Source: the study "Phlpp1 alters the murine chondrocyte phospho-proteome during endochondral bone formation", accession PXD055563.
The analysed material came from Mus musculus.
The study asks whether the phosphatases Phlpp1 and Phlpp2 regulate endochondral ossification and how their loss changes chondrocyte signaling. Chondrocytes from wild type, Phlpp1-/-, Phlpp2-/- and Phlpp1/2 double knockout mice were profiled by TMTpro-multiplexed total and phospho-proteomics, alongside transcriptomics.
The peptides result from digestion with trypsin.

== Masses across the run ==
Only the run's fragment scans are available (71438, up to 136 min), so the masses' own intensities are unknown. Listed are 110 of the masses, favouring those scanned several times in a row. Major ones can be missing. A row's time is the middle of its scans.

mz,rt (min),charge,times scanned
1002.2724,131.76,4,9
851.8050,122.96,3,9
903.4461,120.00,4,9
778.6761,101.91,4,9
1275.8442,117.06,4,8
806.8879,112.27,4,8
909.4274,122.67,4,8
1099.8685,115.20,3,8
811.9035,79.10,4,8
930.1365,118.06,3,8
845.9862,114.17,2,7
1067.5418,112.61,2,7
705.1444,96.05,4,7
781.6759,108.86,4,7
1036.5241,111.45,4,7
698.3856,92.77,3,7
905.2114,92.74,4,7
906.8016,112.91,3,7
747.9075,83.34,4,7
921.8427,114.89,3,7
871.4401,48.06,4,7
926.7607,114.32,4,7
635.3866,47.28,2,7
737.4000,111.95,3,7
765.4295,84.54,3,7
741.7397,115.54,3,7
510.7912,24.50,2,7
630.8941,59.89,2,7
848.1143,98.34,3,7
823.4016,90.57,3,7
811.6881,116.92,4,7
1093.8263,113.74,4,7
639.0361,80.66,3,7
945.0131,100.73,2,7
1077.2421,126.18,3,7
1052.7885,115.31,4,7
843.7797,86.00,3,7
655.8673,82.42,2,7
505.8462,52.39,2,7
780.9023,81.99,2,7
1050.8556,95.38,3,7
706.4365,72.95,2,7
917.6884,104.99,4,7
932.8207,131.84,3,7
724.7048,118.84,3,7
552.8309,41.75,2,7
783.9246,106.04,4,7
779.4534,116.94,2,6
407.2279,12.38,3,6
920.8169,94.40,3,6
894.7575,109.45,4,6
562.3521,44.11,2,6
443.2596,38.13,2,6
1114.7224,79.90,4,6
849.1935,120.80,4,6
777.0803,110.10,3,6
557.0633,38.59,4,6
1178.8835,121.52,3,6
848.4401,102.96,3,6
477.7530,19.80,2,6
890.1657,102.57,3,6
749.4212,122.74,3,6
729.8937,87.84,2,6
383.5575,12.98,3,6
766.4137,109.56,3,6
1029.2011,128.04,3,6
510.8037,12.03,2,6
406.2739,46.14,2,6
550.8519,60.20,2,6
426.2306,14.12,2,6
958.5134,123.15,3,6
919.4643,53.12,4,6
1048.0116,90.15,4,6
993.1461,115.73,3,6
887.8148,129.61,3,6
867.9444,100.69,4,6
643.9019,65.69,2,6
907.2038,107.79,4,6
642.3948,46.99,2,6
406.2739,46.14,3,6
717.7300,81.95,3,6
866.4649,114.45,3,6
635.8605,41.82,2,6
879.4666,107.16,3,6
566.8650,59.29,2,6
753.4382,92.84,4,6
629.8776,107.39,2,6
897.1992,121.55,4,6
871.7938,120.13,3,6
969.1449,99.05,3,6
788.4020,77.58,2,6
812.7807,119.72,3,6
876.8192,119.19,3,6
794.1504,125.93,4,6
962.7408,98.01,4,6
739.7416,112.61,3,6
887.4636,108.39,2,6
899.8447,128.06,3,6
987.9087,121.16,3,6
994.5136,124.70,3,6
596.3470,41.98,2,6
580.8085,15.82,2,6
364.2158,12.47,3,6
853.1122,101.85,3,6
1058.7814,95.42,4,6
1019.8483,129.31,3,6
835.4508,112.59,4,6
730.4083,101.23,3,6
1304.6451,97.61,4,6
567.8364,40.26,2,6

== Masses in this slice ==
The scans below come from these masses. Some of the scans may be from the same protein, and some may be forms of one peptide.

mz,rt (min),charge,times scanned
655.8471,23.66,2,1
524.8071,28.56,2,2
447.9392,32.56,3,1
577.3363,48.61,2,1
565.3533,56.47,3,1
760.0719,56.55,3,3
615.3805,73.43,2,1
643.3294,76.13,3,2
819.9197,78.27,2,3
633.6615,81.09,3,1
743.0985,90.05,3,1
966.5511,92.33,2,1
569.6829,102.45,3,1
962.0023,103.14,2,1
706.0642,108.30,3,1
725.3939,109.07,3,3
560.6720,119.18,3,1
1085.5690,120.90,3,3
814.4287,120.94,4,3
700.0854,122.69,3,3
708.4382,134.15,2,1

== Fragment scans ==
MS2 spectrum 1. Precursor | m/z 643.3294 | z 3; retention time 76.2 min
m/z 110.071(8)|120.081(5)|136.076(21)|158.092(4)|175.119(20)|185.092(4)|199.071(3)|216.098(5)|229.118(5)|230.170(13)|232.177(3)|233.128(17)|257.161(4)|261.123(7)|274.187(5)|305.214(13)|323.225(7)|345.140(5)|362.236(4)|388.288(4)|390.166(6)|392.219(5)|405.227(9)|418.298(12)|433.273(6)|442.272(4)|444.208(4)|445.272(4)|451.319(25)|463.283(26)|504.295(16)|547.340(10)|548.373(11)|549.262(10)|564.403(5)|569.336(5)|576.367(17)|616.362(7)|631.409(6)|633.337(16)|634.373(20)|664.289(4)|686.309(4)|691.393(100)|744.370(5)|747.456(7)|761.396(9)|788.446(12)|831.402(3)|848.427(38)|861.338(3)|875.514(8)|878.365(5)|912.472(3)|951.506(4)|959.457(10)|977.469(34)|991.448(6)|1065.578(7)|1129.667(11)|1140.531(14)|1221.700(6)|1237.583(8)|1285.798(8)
Marked peaks: 691.393: b4, 848.427: y7, 977.469: y8, 463.283: b2, 136.076: immonium Y, 175.119: y1, 576.367: b3, 233.128: int PY-CO, 504.295: y4, 633.337: y5, 1140.531: y9, 305.214: intact tag, 788.446: b5, 548.373: a3, 959.457: y8-H2O, 405.227: y3, 761.396: y6, 1237.583: y10, 261.123: int PY, 390.166: int PYE, 216.098: int SQ, 744.370: y6-NH3, 345.140: int ESQ, 274.187: y2, 229.118: int LD, 158.092: y1-NH3, 362.236: b1, 951.506: b6, 444.208: int SQEV, 257.161: y2-NH3, 445.272: b2-H2O, 831.402: y7-NH3
Match: [TMTpro]-GTLDPYESQEVMVR, 99%

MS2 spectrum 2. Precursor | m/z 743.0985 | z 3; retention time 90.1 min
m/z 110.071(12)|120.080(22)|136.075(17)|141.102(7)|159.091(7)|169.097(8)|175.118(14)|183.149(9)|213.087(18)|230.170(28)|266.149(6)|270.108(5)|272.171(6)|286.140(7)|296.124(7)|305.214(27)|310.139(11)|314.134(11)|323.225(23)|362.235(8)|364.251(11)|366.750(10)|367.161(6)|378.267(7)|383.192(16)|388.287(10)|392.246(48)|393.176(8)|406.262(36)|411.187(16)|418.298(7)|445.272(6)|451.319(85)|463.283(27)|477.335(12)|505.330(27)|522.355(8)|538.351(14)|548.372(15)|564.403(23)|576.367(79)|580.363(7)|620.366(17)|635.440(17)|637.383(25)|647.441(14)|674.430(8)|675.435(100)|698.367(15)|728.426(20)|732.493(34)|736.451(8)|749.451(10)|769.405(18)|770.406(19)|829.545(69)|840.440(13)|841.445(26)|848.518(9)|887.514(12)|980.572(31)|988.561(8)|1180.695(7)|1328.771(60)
Marked peaks: 675.435: b4, 451.319: y1, 576.367: b3, 829.545: y5, 392.246: b1, 732.493: y4, 463.283: b2, 305.214: intact tag, 564.403: y2, 213.087: int PD, 635.440: y3, 620.366: y9²⁺, 411.187: int PDTP, 548.372: a3, 647.441: a4, 887.514: b6, 314.134: int PDT, 364.251: a1, 310.139: int PPD, 366.750: y4²⁺, 988.561: b7, 169.097: int PA, 141.102: int PA-CO, 296.124: int PDT-H2O, 445.272: b2-H2O, 266.149: int PPA
Match: [TMTpro]-SALVPDTPPDTPPALK[TMTpro], 99%

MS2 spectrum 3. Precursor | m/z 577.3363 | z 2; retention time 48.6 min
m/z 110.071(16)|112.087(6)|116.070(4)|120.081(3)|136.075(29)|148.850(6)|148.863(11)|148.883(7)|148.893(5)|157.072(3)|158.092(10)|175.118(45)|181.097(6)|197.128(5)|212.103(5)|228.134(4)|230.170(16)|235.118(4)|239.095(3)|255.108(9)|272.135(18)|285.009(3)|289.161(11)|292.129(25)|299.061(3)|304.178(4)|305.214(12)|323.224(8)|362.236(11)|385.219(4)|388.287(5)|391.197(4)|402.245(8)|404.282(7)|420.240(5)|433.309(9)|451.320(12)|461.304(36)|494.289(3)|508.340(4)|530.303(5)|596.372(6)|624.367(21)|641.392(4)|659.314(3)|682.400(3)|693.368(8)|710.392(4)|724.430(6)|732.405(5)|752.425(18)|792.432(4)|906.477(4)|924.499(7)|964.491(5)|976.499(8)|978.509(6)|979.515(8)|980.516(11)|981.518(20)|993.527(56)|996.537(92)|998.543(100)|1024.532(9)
Marked peaks: 175.118: y1, 461.304: b2, 136.075: immonium Y, 624.367: b3, 752.425: b4, 272.135: y2-NH3, 305.214: intact tag, 362.236: b1, 289.161: y2, 158.092: y1-NH3, 433.309: a2, 402.245: y3, 693.368: y5, 724.430: a4, 596.372: a3, 112.087: immonium R-NH3, 530.303: y4, 385.219: y3-NH3, 391.197: int VYQ, 792.432: y6
Match: [TMTpro]-GVYQINR, 99%

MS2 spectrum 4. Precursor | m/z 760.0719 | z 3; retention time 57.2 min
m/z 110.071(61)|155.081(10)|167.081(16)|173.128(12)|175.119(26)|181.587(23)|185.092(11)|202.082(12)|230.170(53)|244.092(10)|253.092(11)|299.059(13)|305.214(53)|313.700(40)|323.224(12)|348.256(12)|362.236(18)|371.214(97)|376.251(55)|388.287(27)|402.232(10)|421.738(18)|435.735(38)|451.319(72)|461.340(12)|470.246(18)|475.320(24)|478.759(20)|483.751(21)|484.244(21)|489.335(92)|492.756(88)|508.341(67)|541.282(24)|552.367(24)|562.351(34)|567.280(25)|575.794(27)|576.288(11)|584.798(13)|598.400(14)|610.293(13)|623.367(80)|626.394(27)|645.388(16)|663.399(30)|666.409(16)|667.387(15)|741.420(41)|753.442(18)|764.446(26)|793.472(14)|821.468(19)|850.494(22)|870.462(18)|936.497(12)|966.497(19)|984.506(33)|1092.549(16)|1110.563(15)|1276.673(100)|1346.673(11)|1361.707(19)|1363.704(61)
Marked peaks: 451.319: y1, 305.214: intact tag, 562.351: b3, 663.399: b4, 764.446: b5, 475.320: b2, 552.367: y2, 821.468: b6, 753.442: y4, 362.236: b1, 1092.549: b9-H2O, 645.388: b4-H2O, 666.409: y3, 1110.563: b9, 793.472: a6, 936.497: b7
Match: [TMTpro]-GLSTTGN[Deamidated]SSLNSTSNTK[TMTpro], 99%

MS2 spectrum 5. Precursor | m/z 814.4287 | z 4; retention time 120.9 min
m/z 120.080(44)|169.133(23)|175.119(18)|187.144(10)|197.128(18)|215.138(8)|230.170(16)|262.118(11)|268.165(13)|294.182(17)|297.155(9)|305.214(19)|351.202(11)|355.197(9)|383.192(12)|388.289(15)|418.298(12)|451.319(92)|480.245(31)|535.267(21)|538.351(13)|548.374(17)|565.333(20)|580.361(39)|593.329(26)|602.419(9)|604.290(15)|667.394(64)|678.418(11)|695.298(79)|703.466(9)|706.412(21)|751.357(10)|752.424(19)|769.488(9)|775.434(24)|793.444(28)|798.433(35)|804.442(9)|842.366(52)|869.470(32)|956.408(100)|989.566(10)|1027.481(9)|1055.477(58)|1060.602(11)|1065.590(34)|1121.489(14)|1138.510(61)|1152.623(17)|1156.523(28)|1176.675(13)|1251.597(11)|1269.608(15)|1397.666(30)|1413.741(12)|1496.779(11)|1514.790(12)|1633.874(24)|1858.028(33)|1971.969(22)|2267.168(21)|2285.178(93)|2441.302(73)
Marked peaks: 956.408: b5, 451.319: y1, 695.298: b3, 667.394: y3, 1138.510: b7-H2O, 1055.477: b6, 842.366: b4, 120.080: immonium F, 580.361: y2, 798.433: y4, 1065.590: y7, 1858.028: y15, 869.470: y5, 480.245: int PPVGE, 1397.666: b9, 1156.523: b7, 593.329: int PPVGEL, 169.133: int PV-CO, 1971.969: b15-H2O, 535.267: b2, 305.214: intact tag, 197.128: int PV, 1152.623: y8, 294.182: int PPV, 1269.608: b8, 268.165: int PVA, 383.192: int PVGE, 262.118: int FN, 1251.597: b8-H2O, 351.202: int PPVG, 187.144: int TL-CO, 1027.481: a6, 355.197: int SPVA, 215.138: int TL
Match: [TMTpro]-DDC[Carbamidomethyl]FNVTLQPPVGELLSPVAMSEK[TMTpro], 99%

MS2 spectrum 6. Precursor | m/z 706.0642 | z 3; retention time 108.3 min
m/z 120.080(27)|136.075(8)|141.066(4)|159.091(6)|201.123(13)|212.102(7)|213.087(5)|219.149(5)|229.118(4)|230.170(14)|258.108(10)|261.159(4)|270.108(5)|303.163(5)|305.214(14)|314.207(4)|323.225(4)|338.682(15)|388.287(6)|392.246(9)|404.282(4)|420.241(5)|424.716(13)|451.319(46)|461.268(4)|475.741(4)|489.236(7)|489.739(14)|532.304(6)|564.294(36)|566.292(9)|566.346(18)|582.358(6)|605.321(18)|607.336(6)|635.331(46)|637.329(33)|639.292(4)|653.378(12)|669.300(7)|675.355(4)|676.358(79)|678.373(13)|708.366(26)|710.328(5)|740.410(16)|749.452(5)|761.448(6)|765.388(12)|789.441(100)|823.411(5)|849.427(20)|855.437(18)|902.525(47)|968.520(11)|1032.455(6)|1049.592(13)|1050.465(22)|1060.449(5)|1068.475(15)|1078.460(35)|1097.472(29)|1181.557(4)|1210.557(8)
Marked peaks: 789.441: b5, 676.358: b4, 902.525: b6, 451.319: y1, 120.080: immonium F, 855.437: y5, 605.321: b3, 566.346: y2, 740.410: y4, 305.214: intact tag, 1049.592: b7, 201.123: int ID-CO, 653.378: y3, 968.520: y6, 392.246: a1, 761.448: a5, 420.241: b1, 229.118: int ID, 261.159: int IF
Match: [TMTpro]-DGQAIIFVIDSSDK[TMTpro], 99%

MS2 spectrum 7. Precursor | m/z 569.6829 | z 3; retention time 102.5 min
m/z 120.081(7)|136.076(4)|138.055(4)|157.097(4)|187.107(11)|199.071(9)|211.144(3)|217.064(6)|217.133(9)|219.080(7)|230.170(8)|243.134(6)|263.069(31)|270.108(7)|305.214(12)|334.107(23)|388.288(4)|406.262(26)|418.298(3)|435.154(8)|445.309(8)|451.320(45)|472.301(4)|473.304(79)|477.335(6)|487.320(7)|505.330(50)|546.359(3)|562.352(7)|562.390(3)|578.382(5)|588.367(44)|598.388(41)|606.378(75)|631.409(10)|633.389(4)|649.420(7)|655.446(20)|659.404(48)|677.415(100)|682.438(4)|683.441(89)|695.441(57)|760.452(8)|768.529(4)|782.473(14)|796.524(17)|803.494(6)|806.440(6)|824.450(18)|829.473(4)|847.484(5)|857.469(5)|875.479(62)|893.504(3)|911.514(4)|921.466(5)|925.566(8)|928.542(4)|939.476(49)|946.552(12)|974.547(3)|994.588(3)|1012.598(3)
Marked peaks: 683.441: b4, 473.304: b2, 695.441: y3, 451.320: y1, 598.388: y2, 655.446: a4, 796.524: b5, 782.473: y4, 305.214: intact tag, 925.566: b6, 445.309: a2, 120.081: immonium F, 911.514: y5, 768.529: a5, 994.588: b7-H2O, 893.504: y5-H2O, 1012.598: b7
Match: [TMTpro]-PAPLLESPFK[TMTpro], 99%

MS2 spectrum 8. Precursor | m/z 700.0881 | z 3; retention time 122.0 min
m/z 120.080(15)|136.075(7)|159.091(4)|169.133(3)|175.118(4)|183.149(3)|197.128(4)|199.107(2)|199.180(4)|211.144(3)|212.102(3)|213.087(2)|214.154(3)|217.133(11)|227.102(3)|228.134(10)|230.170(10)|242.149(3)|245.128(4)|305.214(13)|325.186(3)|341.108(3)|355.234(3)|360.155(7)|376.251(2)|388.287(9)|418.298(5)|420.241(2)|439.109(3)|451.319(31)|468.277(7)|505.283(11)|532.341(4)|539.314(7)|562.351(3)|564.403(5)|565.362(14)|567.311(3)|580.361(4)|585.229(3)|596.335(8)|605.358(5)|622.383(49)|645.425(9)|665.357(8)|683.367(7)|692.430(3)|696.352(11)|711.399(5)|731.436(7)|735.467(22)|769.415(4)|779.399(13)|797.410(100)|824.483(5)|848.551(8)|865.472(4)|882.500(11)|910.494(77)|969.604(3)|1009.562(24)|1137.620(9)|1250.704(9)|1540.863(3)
Marked peaks: 797.410: b5, 910.494: b6, 622.383: y3, 451.319: y1, 1009.562: b7, 735.467: y4, 565.362: y2, 305.214: intact tag, 779.399: b5-H2O, 882.500: a6, 228.134: int NI, 1250.704: b9, 1137.620: b8, 596.335: b3, 848.551: y5, 665.357: b4-H2O, 468.277: b1, 136.075: immonium Y, 539.314: b2, 683.367: b4, 605.358: y3-NH3, 769.415: a5, 355.234: int QLL, 214.154: int QL-CO, 242.149: int QL
Match: [TMTpro]-YAGSNIVQLLIGNK[TMTpro], 99%

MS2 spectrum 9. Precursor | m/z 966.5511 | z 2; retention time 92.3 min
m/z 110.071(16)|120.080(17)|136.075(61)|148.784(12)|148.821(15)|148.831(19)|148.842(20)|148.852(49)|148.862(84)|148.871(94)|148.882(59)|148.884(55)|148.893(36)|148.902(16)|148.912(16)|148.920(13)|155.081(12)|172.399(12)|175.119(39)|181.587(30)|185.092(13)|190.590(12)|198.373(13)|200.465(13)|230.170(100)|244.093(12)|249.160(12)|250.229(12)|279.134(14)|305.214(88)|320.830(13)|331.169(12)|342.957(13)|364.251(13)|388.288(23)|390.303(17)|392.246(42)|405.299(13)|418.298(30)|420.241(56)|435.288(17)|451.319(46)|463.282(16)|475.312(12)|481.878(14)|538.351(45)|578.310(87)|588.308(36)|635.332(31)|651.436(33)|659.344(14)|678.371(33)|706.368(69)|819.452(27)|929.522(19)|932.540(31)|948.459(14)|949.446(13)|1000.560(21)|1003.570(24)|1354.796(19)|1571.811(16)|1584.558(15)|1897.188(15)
Marked peaks: 305.214: intact tag, 578.310: b3, 706.368: b5, 136.075: immonium Y, 451.319: y1, 538.351: y2, 392.246: b1, 651.436: y3, 678.371: a5, 635.332: b4, 932.540: b7, 819.452: b6, 1003.570: b8, 1000.560: y6, 929.522: y5, 1354.796: y10, 435.288: a2, 463.282: b2, 364.251: a1, 244.093: int AN[Deamidated]G
Match: [TMTpro]-SAN[Deamidated]GAILAYDISK[TMTpro], 99%

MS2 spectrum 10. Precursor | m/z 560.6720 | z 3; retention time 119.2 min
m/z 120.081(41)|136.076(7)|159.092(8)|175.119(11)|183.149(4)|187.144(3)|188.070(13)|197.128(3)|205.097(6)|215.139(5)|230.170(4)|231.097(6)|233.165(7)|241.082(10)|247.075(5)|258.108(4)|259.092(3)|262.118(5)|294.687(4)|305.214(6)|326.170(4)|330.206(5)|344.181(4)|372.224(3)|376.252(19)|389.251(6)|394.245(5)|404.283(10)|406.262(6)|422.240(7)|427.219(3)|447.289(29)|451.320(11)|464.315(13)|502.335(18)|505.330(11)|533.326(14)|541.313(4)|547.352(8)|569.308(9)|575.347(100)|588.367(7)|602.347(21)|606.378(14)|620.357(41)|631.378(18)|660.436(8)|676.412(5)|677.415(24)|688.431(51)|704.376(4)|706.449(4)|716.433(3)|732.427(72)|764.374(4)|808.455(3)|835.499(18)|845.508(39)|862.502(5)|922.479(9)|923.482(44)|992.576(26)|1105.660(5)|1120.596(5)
Marked peaks: 575.347: b3, 732.427: y6, 688.431: b4, 120.081: immonium F, 845.508: y7, 447.289: b2, 992.576: y8, 376.252: b1, 835.499: b5, 631.378: y5, 502.335: y4, 175.119: y1, 547.352: a3, 660.436: a4, 389.251: y3, 305.214: intact tag, 231.097: int TE, 215.139: int IT, 1105.660: y9, 326.170: int ITE-H2O, 344.181: int ITE, 187.144: int IT-CO, 197.128: int IT-H2O, 372.224: y3-NH3
Match: [TMTpro]-AAQIFITELTLR, 99%

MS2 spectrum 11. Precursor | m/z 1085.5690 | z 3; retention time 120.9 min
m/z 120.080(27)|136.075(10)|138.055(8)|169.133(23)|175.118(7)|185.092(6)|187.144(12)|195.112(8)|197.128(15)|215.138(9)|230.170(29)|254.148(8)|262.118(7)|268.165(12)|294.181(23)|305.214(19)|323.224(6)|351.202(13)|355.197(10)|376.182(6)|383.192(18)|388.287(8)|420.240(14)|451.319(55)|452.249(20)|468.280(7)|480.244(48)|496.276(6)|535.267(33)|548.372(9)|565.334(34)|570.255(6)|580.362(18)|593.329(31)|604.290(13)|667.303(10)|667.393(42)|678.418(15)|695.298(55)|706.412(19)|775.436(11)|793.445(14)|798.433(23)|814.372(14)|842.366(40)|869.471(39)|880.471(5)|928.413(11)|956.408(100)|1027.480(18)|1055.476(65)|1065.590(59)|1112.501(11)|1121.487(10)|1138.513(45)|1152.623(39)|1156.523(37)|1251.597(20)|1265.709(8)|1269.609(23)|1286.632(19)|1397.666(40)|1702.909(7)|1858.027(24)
Same neutral mass as scan 5, at another charge and at about the same time. Recurring here: scan 5's y1, y2, y3, y4, y5, y7, y8 and y15.
Marked peaks: 956.408: b5, 1055.476: b6, 1065.590: y7, 695.298: b3, 451.319: y1, 480.244: int PPVGE, 1138.513: b7-H2O, 667.393: y3, 842.366: b4, 1397.666: b9, 869.471: y5, 1152.623: y8, 1156.523: b7, 535.267: b2, 593.329: int PPVGEL, 120.080: immonium F, 1858.027: y15, 798.433: y4, 1269.609: b8, 169.133: int PV-CO, 294.181: int PPV, 1251.597: b8-H2O, 305.214: intact tag, 580.362: y2, 383.192: int PVGE, 1027.480: a6, 197.128: int PV, 420.240: b1, 814.372: a4, 351.202: int PPVG, 268.165: int PVA, 187.144: int TL-CO, 928.413: a5, 355.197: int SPVA, 667.303: a3, 215.138: int TL, 195.112: int PP, 254.148: int PVG, 1265.709: y9, 262.118: int FN, 185.092: int SP, 496.276: int PVGEL
Match: [TMTpro]-DDC[Carbamidomethyl]FNVTLQPPVGELLSPVAMSEK[TMTpro], 99%

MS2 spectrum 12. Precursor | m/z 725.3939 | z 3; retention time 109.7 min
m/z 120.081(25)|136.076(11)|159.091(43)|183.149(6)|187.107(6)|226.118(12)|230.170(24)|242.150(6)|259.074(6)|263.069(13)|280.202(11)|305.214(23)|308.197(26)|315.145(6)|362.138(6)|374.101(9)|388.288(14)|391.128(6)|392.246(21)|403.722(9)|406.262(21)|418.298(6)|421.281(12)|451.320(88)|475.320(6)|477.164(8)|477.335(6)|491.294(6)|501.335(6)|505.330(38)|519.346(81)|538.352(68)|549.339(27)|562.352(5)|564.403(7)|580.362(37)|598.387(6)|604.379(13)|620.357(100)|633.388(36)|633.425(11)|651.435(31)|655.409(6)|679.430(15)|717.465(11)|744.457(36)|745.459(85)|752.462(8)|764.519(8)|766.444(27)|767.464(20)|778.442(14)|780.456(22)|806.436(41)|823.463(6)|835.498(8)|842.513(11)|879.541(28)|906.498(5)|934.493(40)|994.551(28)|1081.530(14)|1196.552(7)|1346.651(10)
Marked peaks: 620.357: b3, 451.320: y1, 538.352: y2, 159.091: immonium W, 806.436: b4, 934.493: b5, 505.330: b2, 651.435: y3, 879.541: y5, 305.214: intact tag, 392.246: b1, 1081.530: b6, 778.442: a4, 263.069: int M[Oxidation]D, 633.425: y3-H2O, 1346.651: b9-CH4SO, 477.164: int M[Oxidation]DVD, 764.519: y4, 1196.552: b7, 315.145: int WQ, 477.335: a2, 362.138: int M[Oxidation]DV, 391.128: int QM[Oxidation]D, 906.498: a5
Match: [TMTpro]-SLDWQM[Oxidation]DVDLLSK[TMTpro], 99%

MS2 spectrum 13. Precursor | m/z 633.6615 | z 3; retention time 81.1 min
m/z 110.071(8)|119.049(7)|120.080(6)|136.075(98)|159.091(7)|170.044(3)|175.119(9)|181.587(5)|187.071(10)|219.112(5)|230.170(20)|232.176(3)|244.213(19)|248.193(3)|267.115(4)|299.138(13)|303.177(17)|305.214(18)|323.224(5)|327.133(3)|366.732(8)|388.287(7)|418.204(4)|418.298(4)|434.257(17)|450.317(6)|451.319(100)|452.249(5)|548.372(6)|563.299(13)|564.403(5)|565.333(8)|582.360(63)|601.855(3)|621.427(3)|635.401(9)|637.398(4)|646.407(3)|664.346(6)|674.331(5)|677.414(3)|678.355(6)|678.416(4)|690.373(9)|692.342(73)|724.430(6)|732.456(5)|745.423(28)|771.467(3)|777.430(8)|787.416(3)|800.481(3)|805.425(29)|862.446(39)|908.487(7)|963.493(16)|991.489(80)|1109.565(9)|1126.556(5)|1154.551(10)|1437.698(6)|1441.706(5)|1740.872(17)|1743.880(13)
Marked peaks: 451.319: y1, 136.075: immonium Y, 991.489: b6, 692.342: b3, 582.360: y2, 862.446: b5, 805.425: b4, 745.423: y3, 305.214: intact tag, 434.257: b1, 963.493: a6, 299.138: int YY-CO, 563.299: b2, 1154.551: b7, 187.071: int GE, 565.333: y2-NH3, 777.430: a4, 908.487: y4, 664.346: a3, 674.331: b3-H2O, 1126.556: a7, 787.416: b4-H2O, 327.133: int YY
Match: [TMTpro]-EEELGEYYMK[TMTpro], 99%

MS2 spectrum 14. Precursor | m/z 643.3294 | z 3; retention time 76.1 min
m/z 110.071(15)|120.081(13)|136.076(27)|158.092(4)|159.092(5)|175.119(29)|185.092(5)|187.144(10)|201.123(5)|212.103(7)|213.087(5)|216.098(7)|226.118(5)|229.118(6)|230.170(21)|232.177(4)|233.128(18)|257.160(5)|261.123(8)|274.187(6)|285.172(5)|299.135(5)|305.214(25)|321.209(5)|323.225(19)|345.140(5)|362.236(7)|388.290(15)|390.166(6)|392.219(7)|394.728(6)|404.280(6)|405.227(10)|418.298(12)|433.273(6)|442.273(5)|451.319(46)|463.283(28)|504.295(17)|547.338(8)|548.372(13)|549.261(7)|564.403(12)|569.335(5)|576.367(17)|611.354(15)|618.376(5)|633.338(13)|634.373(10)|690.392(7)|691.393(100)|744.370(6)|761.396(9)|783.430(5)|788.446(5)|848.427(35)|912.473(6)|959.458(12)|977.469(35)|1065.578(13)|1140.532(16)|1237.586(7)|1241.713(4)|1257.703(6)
Same precursor as scan 1 and at about the same time. Shared peaks include scan 1's y3, y4, y5, y6, y7, y8, y9 and y10.
Marked peaks: 691.393: b4, 977.469: y8, 848.427: y7, 175.119: y1, 463.283: b2, 136.076: immonium Y, 305.214: intact tag, 233.128: int PY-CO, 576.367: b3, 504.295: y4, 1140.532: y9, 633.338: y5, 548.372: a3, 959.458: y8-H2O, 405.227: y3, 761.396: y6, 261.123: int PY, 362.236: b1, 1237.586: y10, 216.098: int SQ, 390.166: int PYE, 274.187: y2, 229.118: int LD, 744.370: y6-NH3, 345.140: int ESQ, 257.160: y2-NH3, 213.087: int DP, 788.446: b5, 185.092: int DP-CO, 201.123: int LD-CO, 158.092: y1-NH3
Match: [TMTpro]-GTLDPYESQEVMVR, 99%

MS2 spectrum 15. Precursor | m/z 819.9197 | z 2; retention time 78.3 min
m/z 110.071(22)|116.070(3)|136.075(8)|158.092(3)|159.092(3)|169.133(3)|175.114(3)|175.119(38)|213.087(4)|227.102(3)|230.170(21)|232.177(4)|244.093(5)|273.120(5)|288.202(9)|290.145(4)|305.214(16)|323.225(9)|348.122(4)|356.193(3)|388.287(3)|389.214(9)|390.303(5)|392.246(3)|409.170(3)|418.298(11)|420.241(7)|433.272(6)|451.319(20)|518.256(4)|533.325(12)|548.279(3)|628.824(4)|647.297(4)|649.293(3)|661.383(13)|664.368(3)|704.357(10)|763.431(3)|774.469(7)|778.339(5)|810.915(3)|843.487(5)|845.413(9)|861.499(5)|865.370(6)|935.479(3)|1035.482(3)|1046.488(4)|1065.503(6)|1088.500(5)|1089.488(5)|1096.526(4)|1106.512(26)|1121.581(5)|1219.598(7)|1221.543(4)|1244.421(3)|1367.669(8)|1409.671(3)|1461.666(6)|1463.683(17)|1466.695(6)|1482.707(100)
Marked peaks: 175.119: y1, 1106.512: y9, 305.214: intact tag, 661.383: b3, 533.325: b2, 418.298: b1, 389.214: y3, 774.469: b4, 865.370: y7, 390.303: a1, 778.339: y6, 861.499: b5, 1121.581: b7, 843.487: b5-H2O, 273.120: y2-NH3, 1088.500: y9-H2O, 1089.488: y9-NH3, 518.256: y4, 1221.543: y10, 290.145: y2, 647.297: y5, 348.122: int SME, 810.915: parent-H2O²⁺, 158.092: y1-NH3
Match: [TMTpro]-IDQISMEEVDR, 99%

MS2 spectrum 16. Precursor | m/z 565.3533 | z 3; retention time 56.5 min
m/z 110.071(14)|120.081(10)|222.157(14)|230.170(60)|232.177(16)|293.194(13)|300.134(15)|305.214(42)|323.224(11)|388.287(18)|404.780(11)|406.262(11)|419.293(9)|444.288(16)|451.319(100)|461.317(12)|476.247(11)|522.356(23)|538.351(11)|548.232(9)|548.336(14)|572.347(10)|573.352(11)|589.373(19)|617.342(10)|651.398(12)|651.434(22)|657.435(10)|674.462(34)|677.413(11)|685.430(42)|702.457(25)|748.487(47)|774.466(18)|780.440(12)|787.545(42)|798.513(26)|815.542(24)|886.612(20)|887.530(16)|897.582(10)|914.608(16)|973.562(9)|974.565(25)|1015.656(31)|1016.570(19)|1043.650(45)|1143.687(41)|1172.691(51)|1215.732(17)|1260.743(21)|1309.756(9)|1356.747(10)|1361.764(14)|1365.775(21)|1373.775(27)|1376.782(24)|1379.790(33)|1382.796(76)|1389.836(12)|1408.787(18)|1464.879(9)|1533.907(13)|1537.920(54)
Marked peaks: 451.319: y1, 1172.691: b7, 1043.650: b6, 685.430: b3-NH3, 787.545: a4, 305.214: intact tag, 674.462: a3, 1015.656: a6, 798.513: b4-NH3, 702.457: b3, 815.542: b4, 522.356: y2, 886.612: a5, 589.373: b2, 1215.732: y8-H2O, 914.608: b5, 461.317: b1, 780.440: y4, 651.398: y3, 897.582: b5-NH3, 572.347: b2-NH3
Match: [TMTpro]-RQIIVEEAK[TMTpro], 99%

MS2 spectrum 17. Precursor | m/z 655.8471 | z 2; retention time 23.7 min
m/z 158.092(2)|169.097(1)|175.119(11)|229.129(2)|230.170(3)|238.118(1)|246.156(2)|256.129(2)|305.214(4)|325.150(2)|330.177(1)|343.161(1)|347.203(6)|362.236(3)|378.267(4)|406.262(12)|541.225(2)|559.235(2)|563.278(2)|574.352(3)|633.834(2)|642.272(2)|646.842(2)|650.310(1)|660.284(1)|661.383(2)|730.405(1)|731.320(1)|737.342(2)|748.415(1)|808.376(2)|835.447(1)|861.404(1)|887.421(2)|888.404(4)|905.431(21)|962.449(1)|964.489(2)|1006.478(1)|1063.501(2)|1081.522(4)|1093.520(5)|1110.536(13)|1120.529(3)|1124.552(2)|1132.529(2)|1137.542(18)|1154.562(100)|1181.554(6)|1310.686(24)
Marked peaks: 1310.686: parent, 905.431: y9, 406.262: b1, 175.119: y1, 347.203: y3, 888.404: y9-NH3, 378.267: a1, 305.214: intact tag, 574.352: b3, 158.092: y1-NH3, 256.129: int PAS, 246.156: y2, 737.342: y7, 887.421: y9-H2O, 661.383: b4, 808.376: y8, 646.842: parent-H2O²⁺, 964.489: b7, 559.235: int PASSSE, 229.129: y2-NH3, 563.278: y5, 748.415: b5, 650.310: y6, 330.177: y3-NH3, 343.161: int PASS, 238.118: int PAS-H2O, 835.447: b6, 730.405: b5-H2O
Match: [TMTpro]-TPASSSETAR, 99%

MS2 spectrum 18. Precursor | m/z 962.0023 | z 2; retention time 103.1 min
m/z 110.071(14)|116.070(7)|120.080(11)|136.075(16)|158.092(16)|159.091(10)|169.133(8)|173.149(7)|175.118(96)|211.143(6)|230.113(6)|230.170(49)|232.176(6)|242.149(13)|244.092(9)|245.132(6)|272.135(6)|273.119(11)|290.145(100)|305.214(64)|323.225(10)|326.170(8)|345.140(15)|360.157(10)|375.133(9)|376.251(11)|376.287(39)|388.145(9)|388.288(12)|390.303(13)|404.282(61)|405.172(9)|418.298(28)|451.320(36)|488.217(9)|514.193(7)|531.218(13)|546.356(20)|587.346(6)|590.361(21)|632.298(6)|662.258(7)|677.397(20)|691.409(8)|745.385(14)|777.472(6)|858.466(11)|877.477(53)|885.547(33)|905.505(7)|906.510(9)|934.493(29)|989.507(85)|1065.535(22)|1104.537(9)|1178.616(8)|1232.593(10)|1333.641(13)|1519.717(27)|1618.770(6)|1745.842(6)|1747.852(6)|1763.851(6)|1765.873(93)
Marked peaks: 290.145: y2, 175.118: y1, 989.507: y8, 305.214: intact tag, 404.282: b1, 376.287: a1, 934.493: b5, 1519.717: y12, 1065.535: b6, 590.361: b2, 158.092: y1-NH3, 345.140: int TQD, 745.385: y6, 242.149: int LQ, 531.218: int WTQD, 1333.641: y11, 858.466: y7, 273.119: y2-NH3, 159.091: immonium W, 360.157: int DMI, 1232.593: y10, 244.092: int QD, 375.133: int QDM, 488.217: int QDMI, 388.145: y3-NH3, 1104.537: y9, 405.172: y3, 691.409: b3, 1178.616: b7, 245.132: int MI, 632.298: y5, 272.135: y2-H2O, 230.113: int TQ
Match: [TMTpro]-VWTQDMILQVDDR, 99%

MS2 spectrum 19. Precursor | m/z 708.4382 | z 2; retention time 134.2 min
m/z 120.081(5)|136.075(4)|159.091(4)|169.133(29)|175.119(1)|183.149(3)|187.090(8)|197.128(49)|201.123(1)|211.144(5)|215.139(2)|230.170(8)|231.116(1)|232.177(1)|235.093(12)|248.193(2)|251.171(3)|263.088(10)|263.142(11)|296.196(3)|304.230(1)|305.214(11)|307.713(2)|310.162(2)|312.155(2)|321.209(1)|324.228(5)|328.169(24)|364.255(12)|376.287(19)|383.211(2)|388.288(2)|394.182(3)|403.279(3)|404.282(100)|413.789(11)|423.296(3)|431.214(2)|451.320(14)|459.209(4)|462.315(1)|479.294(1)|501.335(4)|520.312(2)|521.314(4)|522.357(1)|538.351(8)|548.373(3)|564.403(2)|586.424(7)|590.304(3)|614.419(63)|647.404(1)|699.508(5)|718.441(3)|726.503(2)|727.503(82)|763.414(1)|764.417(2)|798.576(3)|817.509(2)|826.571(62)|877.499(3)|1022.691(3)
Marked peaks: 404.282: b1, 727.503: b4, 614.419: b3, 826.571: b5, 197.128: int VP, 169.133: int VP-CO, 328.169: int PVM, 376.287: a1, 235.093: int MM-CO, 263.142: y2, 305.214: intact tag, 263.088: int MM, 586.424: a3, 324.228: int PII, 211.144: int PI, 699.508: a4, 501.335: b2, 459.209: int PVMM, 590.304: y5, 394.182: y3, 798.576: a5, 296.196: int VPV, 183.149: int PI-CO, 1022.691: b7, 423.296: int PIIV, 231.116: int VM
Match: [TMTpro]-VPIIVPVMML, 99%

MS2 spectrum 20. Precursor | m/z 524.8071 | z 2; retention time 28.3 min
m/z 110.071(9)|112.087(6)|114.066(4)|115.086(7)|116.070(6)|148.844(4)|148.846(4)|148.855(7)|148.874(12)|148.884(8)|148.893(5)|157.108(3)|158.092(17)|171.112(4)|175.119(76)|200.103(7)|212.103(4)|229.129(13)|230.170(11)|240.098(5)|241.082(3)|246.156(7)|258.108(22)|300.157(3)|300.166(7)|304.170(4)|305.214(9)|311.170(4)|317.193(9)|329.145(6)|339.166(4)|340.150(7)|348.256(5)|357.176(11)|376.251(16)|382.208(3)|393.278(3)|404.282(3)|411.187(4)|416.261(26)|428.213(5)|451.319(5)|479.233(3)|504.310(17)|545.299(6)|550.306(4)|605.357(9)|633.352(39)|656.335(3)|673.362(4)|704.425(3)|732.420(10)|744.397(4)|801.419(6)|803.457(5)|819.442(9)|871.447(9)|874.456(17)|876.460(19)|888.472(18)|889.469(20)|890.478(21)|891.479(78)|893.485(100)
Marked peaks: 175.119: y1, 633.352: b3, 416.261: y4, 158.092: y1-NH3, 504.310: b2, 376.251: b1, 229.129: y2-NH3, 357.176: int QEV, 732.420: b4, 605.357: a3, 317.193: y3, 305.214: intact tag, 300.166: y3-NH3, 246.156: y2, 545.299: y5, 112.087: immonium R-NH3, 803.457: b5, 348.256: a1, 428.213: int QEVA, 339.166: int QEV-H2O, 673.362: y6, 300.157: int EVA, 704.425: a4, 157.108: y1-H2O, 656.335: y6-NH3
Match: [TMTpro]-AQEVAAR, 99%

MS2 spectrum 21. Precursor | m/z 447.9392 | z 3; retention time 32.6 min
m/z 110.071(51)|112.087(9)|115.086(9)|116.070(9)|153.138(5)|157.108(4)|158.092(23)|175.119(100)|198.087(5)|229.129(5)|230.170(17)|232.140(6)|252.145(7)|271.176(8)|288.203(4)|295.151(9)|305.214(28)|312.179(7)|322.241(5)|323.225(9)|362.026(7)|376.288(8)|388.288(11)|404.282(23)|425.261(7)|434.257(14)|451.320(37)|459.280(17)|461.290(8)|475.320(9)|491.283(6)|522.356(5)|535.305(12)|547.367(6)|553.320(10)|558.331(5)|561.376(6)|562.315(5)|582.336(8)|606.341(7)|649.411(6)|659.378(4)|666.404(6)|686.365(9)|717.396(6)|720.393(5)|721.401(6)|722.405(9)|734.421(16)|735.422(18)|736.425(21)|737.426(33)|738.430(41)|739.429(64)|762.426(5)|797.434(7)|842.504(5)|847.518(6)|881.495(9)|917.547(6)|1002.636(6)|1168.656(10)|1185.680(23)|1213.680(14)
Marked peaks: 175.119: y1, 110.071: immonium H, 305.214: intact tag, 158.092: y1-NH3, 459.280: b5²⁺, 553.320: y4, 295.151: y2-NH3, 881.495: y7, 112.087: immonium R-NH3, 312.179: y2, 425.261: y3, 547.367: a2, 666.404: y5, 917.547: b5, 558.331: b2-NH3, 659.378: b3-NH3, 157.108: y1-H2O
Match: [TMTpro]-RNTLQLHR, 99%

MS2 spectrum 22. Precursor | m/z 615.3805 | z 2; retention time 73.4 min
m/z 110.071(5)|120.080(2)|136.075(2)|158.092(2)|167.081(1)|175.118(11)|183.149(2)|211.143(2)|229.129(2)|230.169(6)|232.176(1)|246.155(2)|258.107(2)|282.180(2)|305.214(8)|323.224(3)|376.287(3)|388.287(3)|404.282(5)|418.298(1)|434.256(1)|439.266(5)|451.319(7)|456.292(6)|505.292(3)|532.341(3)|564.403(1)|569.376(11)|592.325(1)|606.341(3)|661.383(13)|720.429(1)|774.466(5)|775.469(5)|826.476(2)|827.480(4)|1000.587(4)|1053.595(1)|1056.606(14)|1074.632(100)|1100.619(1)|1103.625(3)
Marked peaks: 661.383: b3, 175.118: y1, 569.376: y5, 305.214: intact tag, 456.292: y4, 404.282: b1, 439.266: y4-NH3, 774.466: b4, 532.341: b2, 376.287: a1, 229.129: y2-NH3, 246.155: y2, 158.092: y1-NH3, 826.476: y7, 282.180: int PLA
Match: [TMTpro]-VQELPLAR, 99%

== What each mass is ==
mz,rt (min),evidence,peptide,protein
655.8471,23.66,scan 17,[TMTpro]-TPASSSETAR,Eml4
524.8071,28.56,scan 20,[TMTpro]-AQEVAAR,Uncharacterized protein (Q9D927)
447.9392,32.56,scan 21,[TMTpro]-RNTLQLHR,Rpl15
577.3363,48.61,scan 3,[TMTpro]-GVYQINR,Eml4
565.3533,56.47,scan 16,[TMTpro]-RQIIVEEAK[TMTpro],Cfl2
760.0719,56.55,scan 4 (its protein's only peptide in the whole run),[TMTpro]-GLSTTGN[Deamidated]SSLNSTSNTK[TMTpro],Zfr (rests on one peptide)
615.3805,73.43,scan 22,[TMTpro]-VQELPLAR,Nfyc
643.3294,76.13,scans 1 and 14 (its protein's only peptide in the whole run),[TMTpro]-GTLDPYESQEVMVR,Pafah2 (rests on one peptide)
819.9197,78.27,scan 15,[TMTpro]-IDQISMEEVDR,Drg2
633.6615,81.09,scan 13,[TMTpro]-EEELGEYYMK[TMTpro],Supt5h
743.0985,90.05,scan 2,[TMTpro]-SALVPDTPPDTPPALK[TMTpro],Map7d1
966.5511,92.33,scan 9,[TMTpro]-SAN[Deamidated]GAILAYDISK[TMTpro],Rab43
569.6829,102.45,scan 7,[TMTpro]-PAPLLESPFK[TMTpro],Ap3b1
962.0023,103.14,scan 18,[TMTpro]-VWTQDMILQVDDR,Eps8
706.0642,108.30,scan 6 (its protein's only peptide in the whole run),[TMTpro]-DGQAIIFVIDSSDK[TMTpro],Arl6 (rests on one peptide)
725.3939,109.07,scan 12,[TMTpro]-SLDWQM[Oxidation]DVDLLSK[TMTpro],Psmd6
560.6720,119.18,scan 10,[TMTpro]-AAQIFITELTLR,Nfyc
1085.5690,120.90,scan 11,[TMTpro]-DDC[Carbamidomethyl]FNVTLQPPVGELLSPVAMSEK[TMTpro],Ap3b1
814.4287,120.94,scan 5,[TMTpro]-DDC[Carbamidomethyl]FNVTLQPPVGELLSPVAMSEK[TMTpro],Ap3b1
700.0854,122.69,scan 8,[TMTpro]-YAGSNIVQLLIGNK[TMTpro],Rab43
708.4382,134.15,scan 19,[TMTpro]-VPIIVPVMML,Ap3b1

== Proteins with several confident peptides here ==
- Scans 3 and 17: 2 peptides of Echinoderm microtubule-associated protein-like 4 (Eml4, Q3UMY5). These scans cover residues 508-514 and 895-904 of its 988 residues.
- Scans 5, 7, 11 and 19: 3 peptides of AP-3 complex subunit beta-1 (Ap3b1, Q9Z1T1). These scans cover residues 144-153, 604-613 and 979-1002 of its 1105 residues.
- Scans 8 and 9: 2 peptides of Ras-related protein Rab-43 (Rab43, Q8CG50). These scans cover residues 88-100 and 117-130 of its 210 residues.
- Scans 10 and 22: 2 peptides of Nuclear transcription factor Y subunit gamma (Nfyc, P70353). These scans cover residues 40-47 and 72-83 of its 335 residues.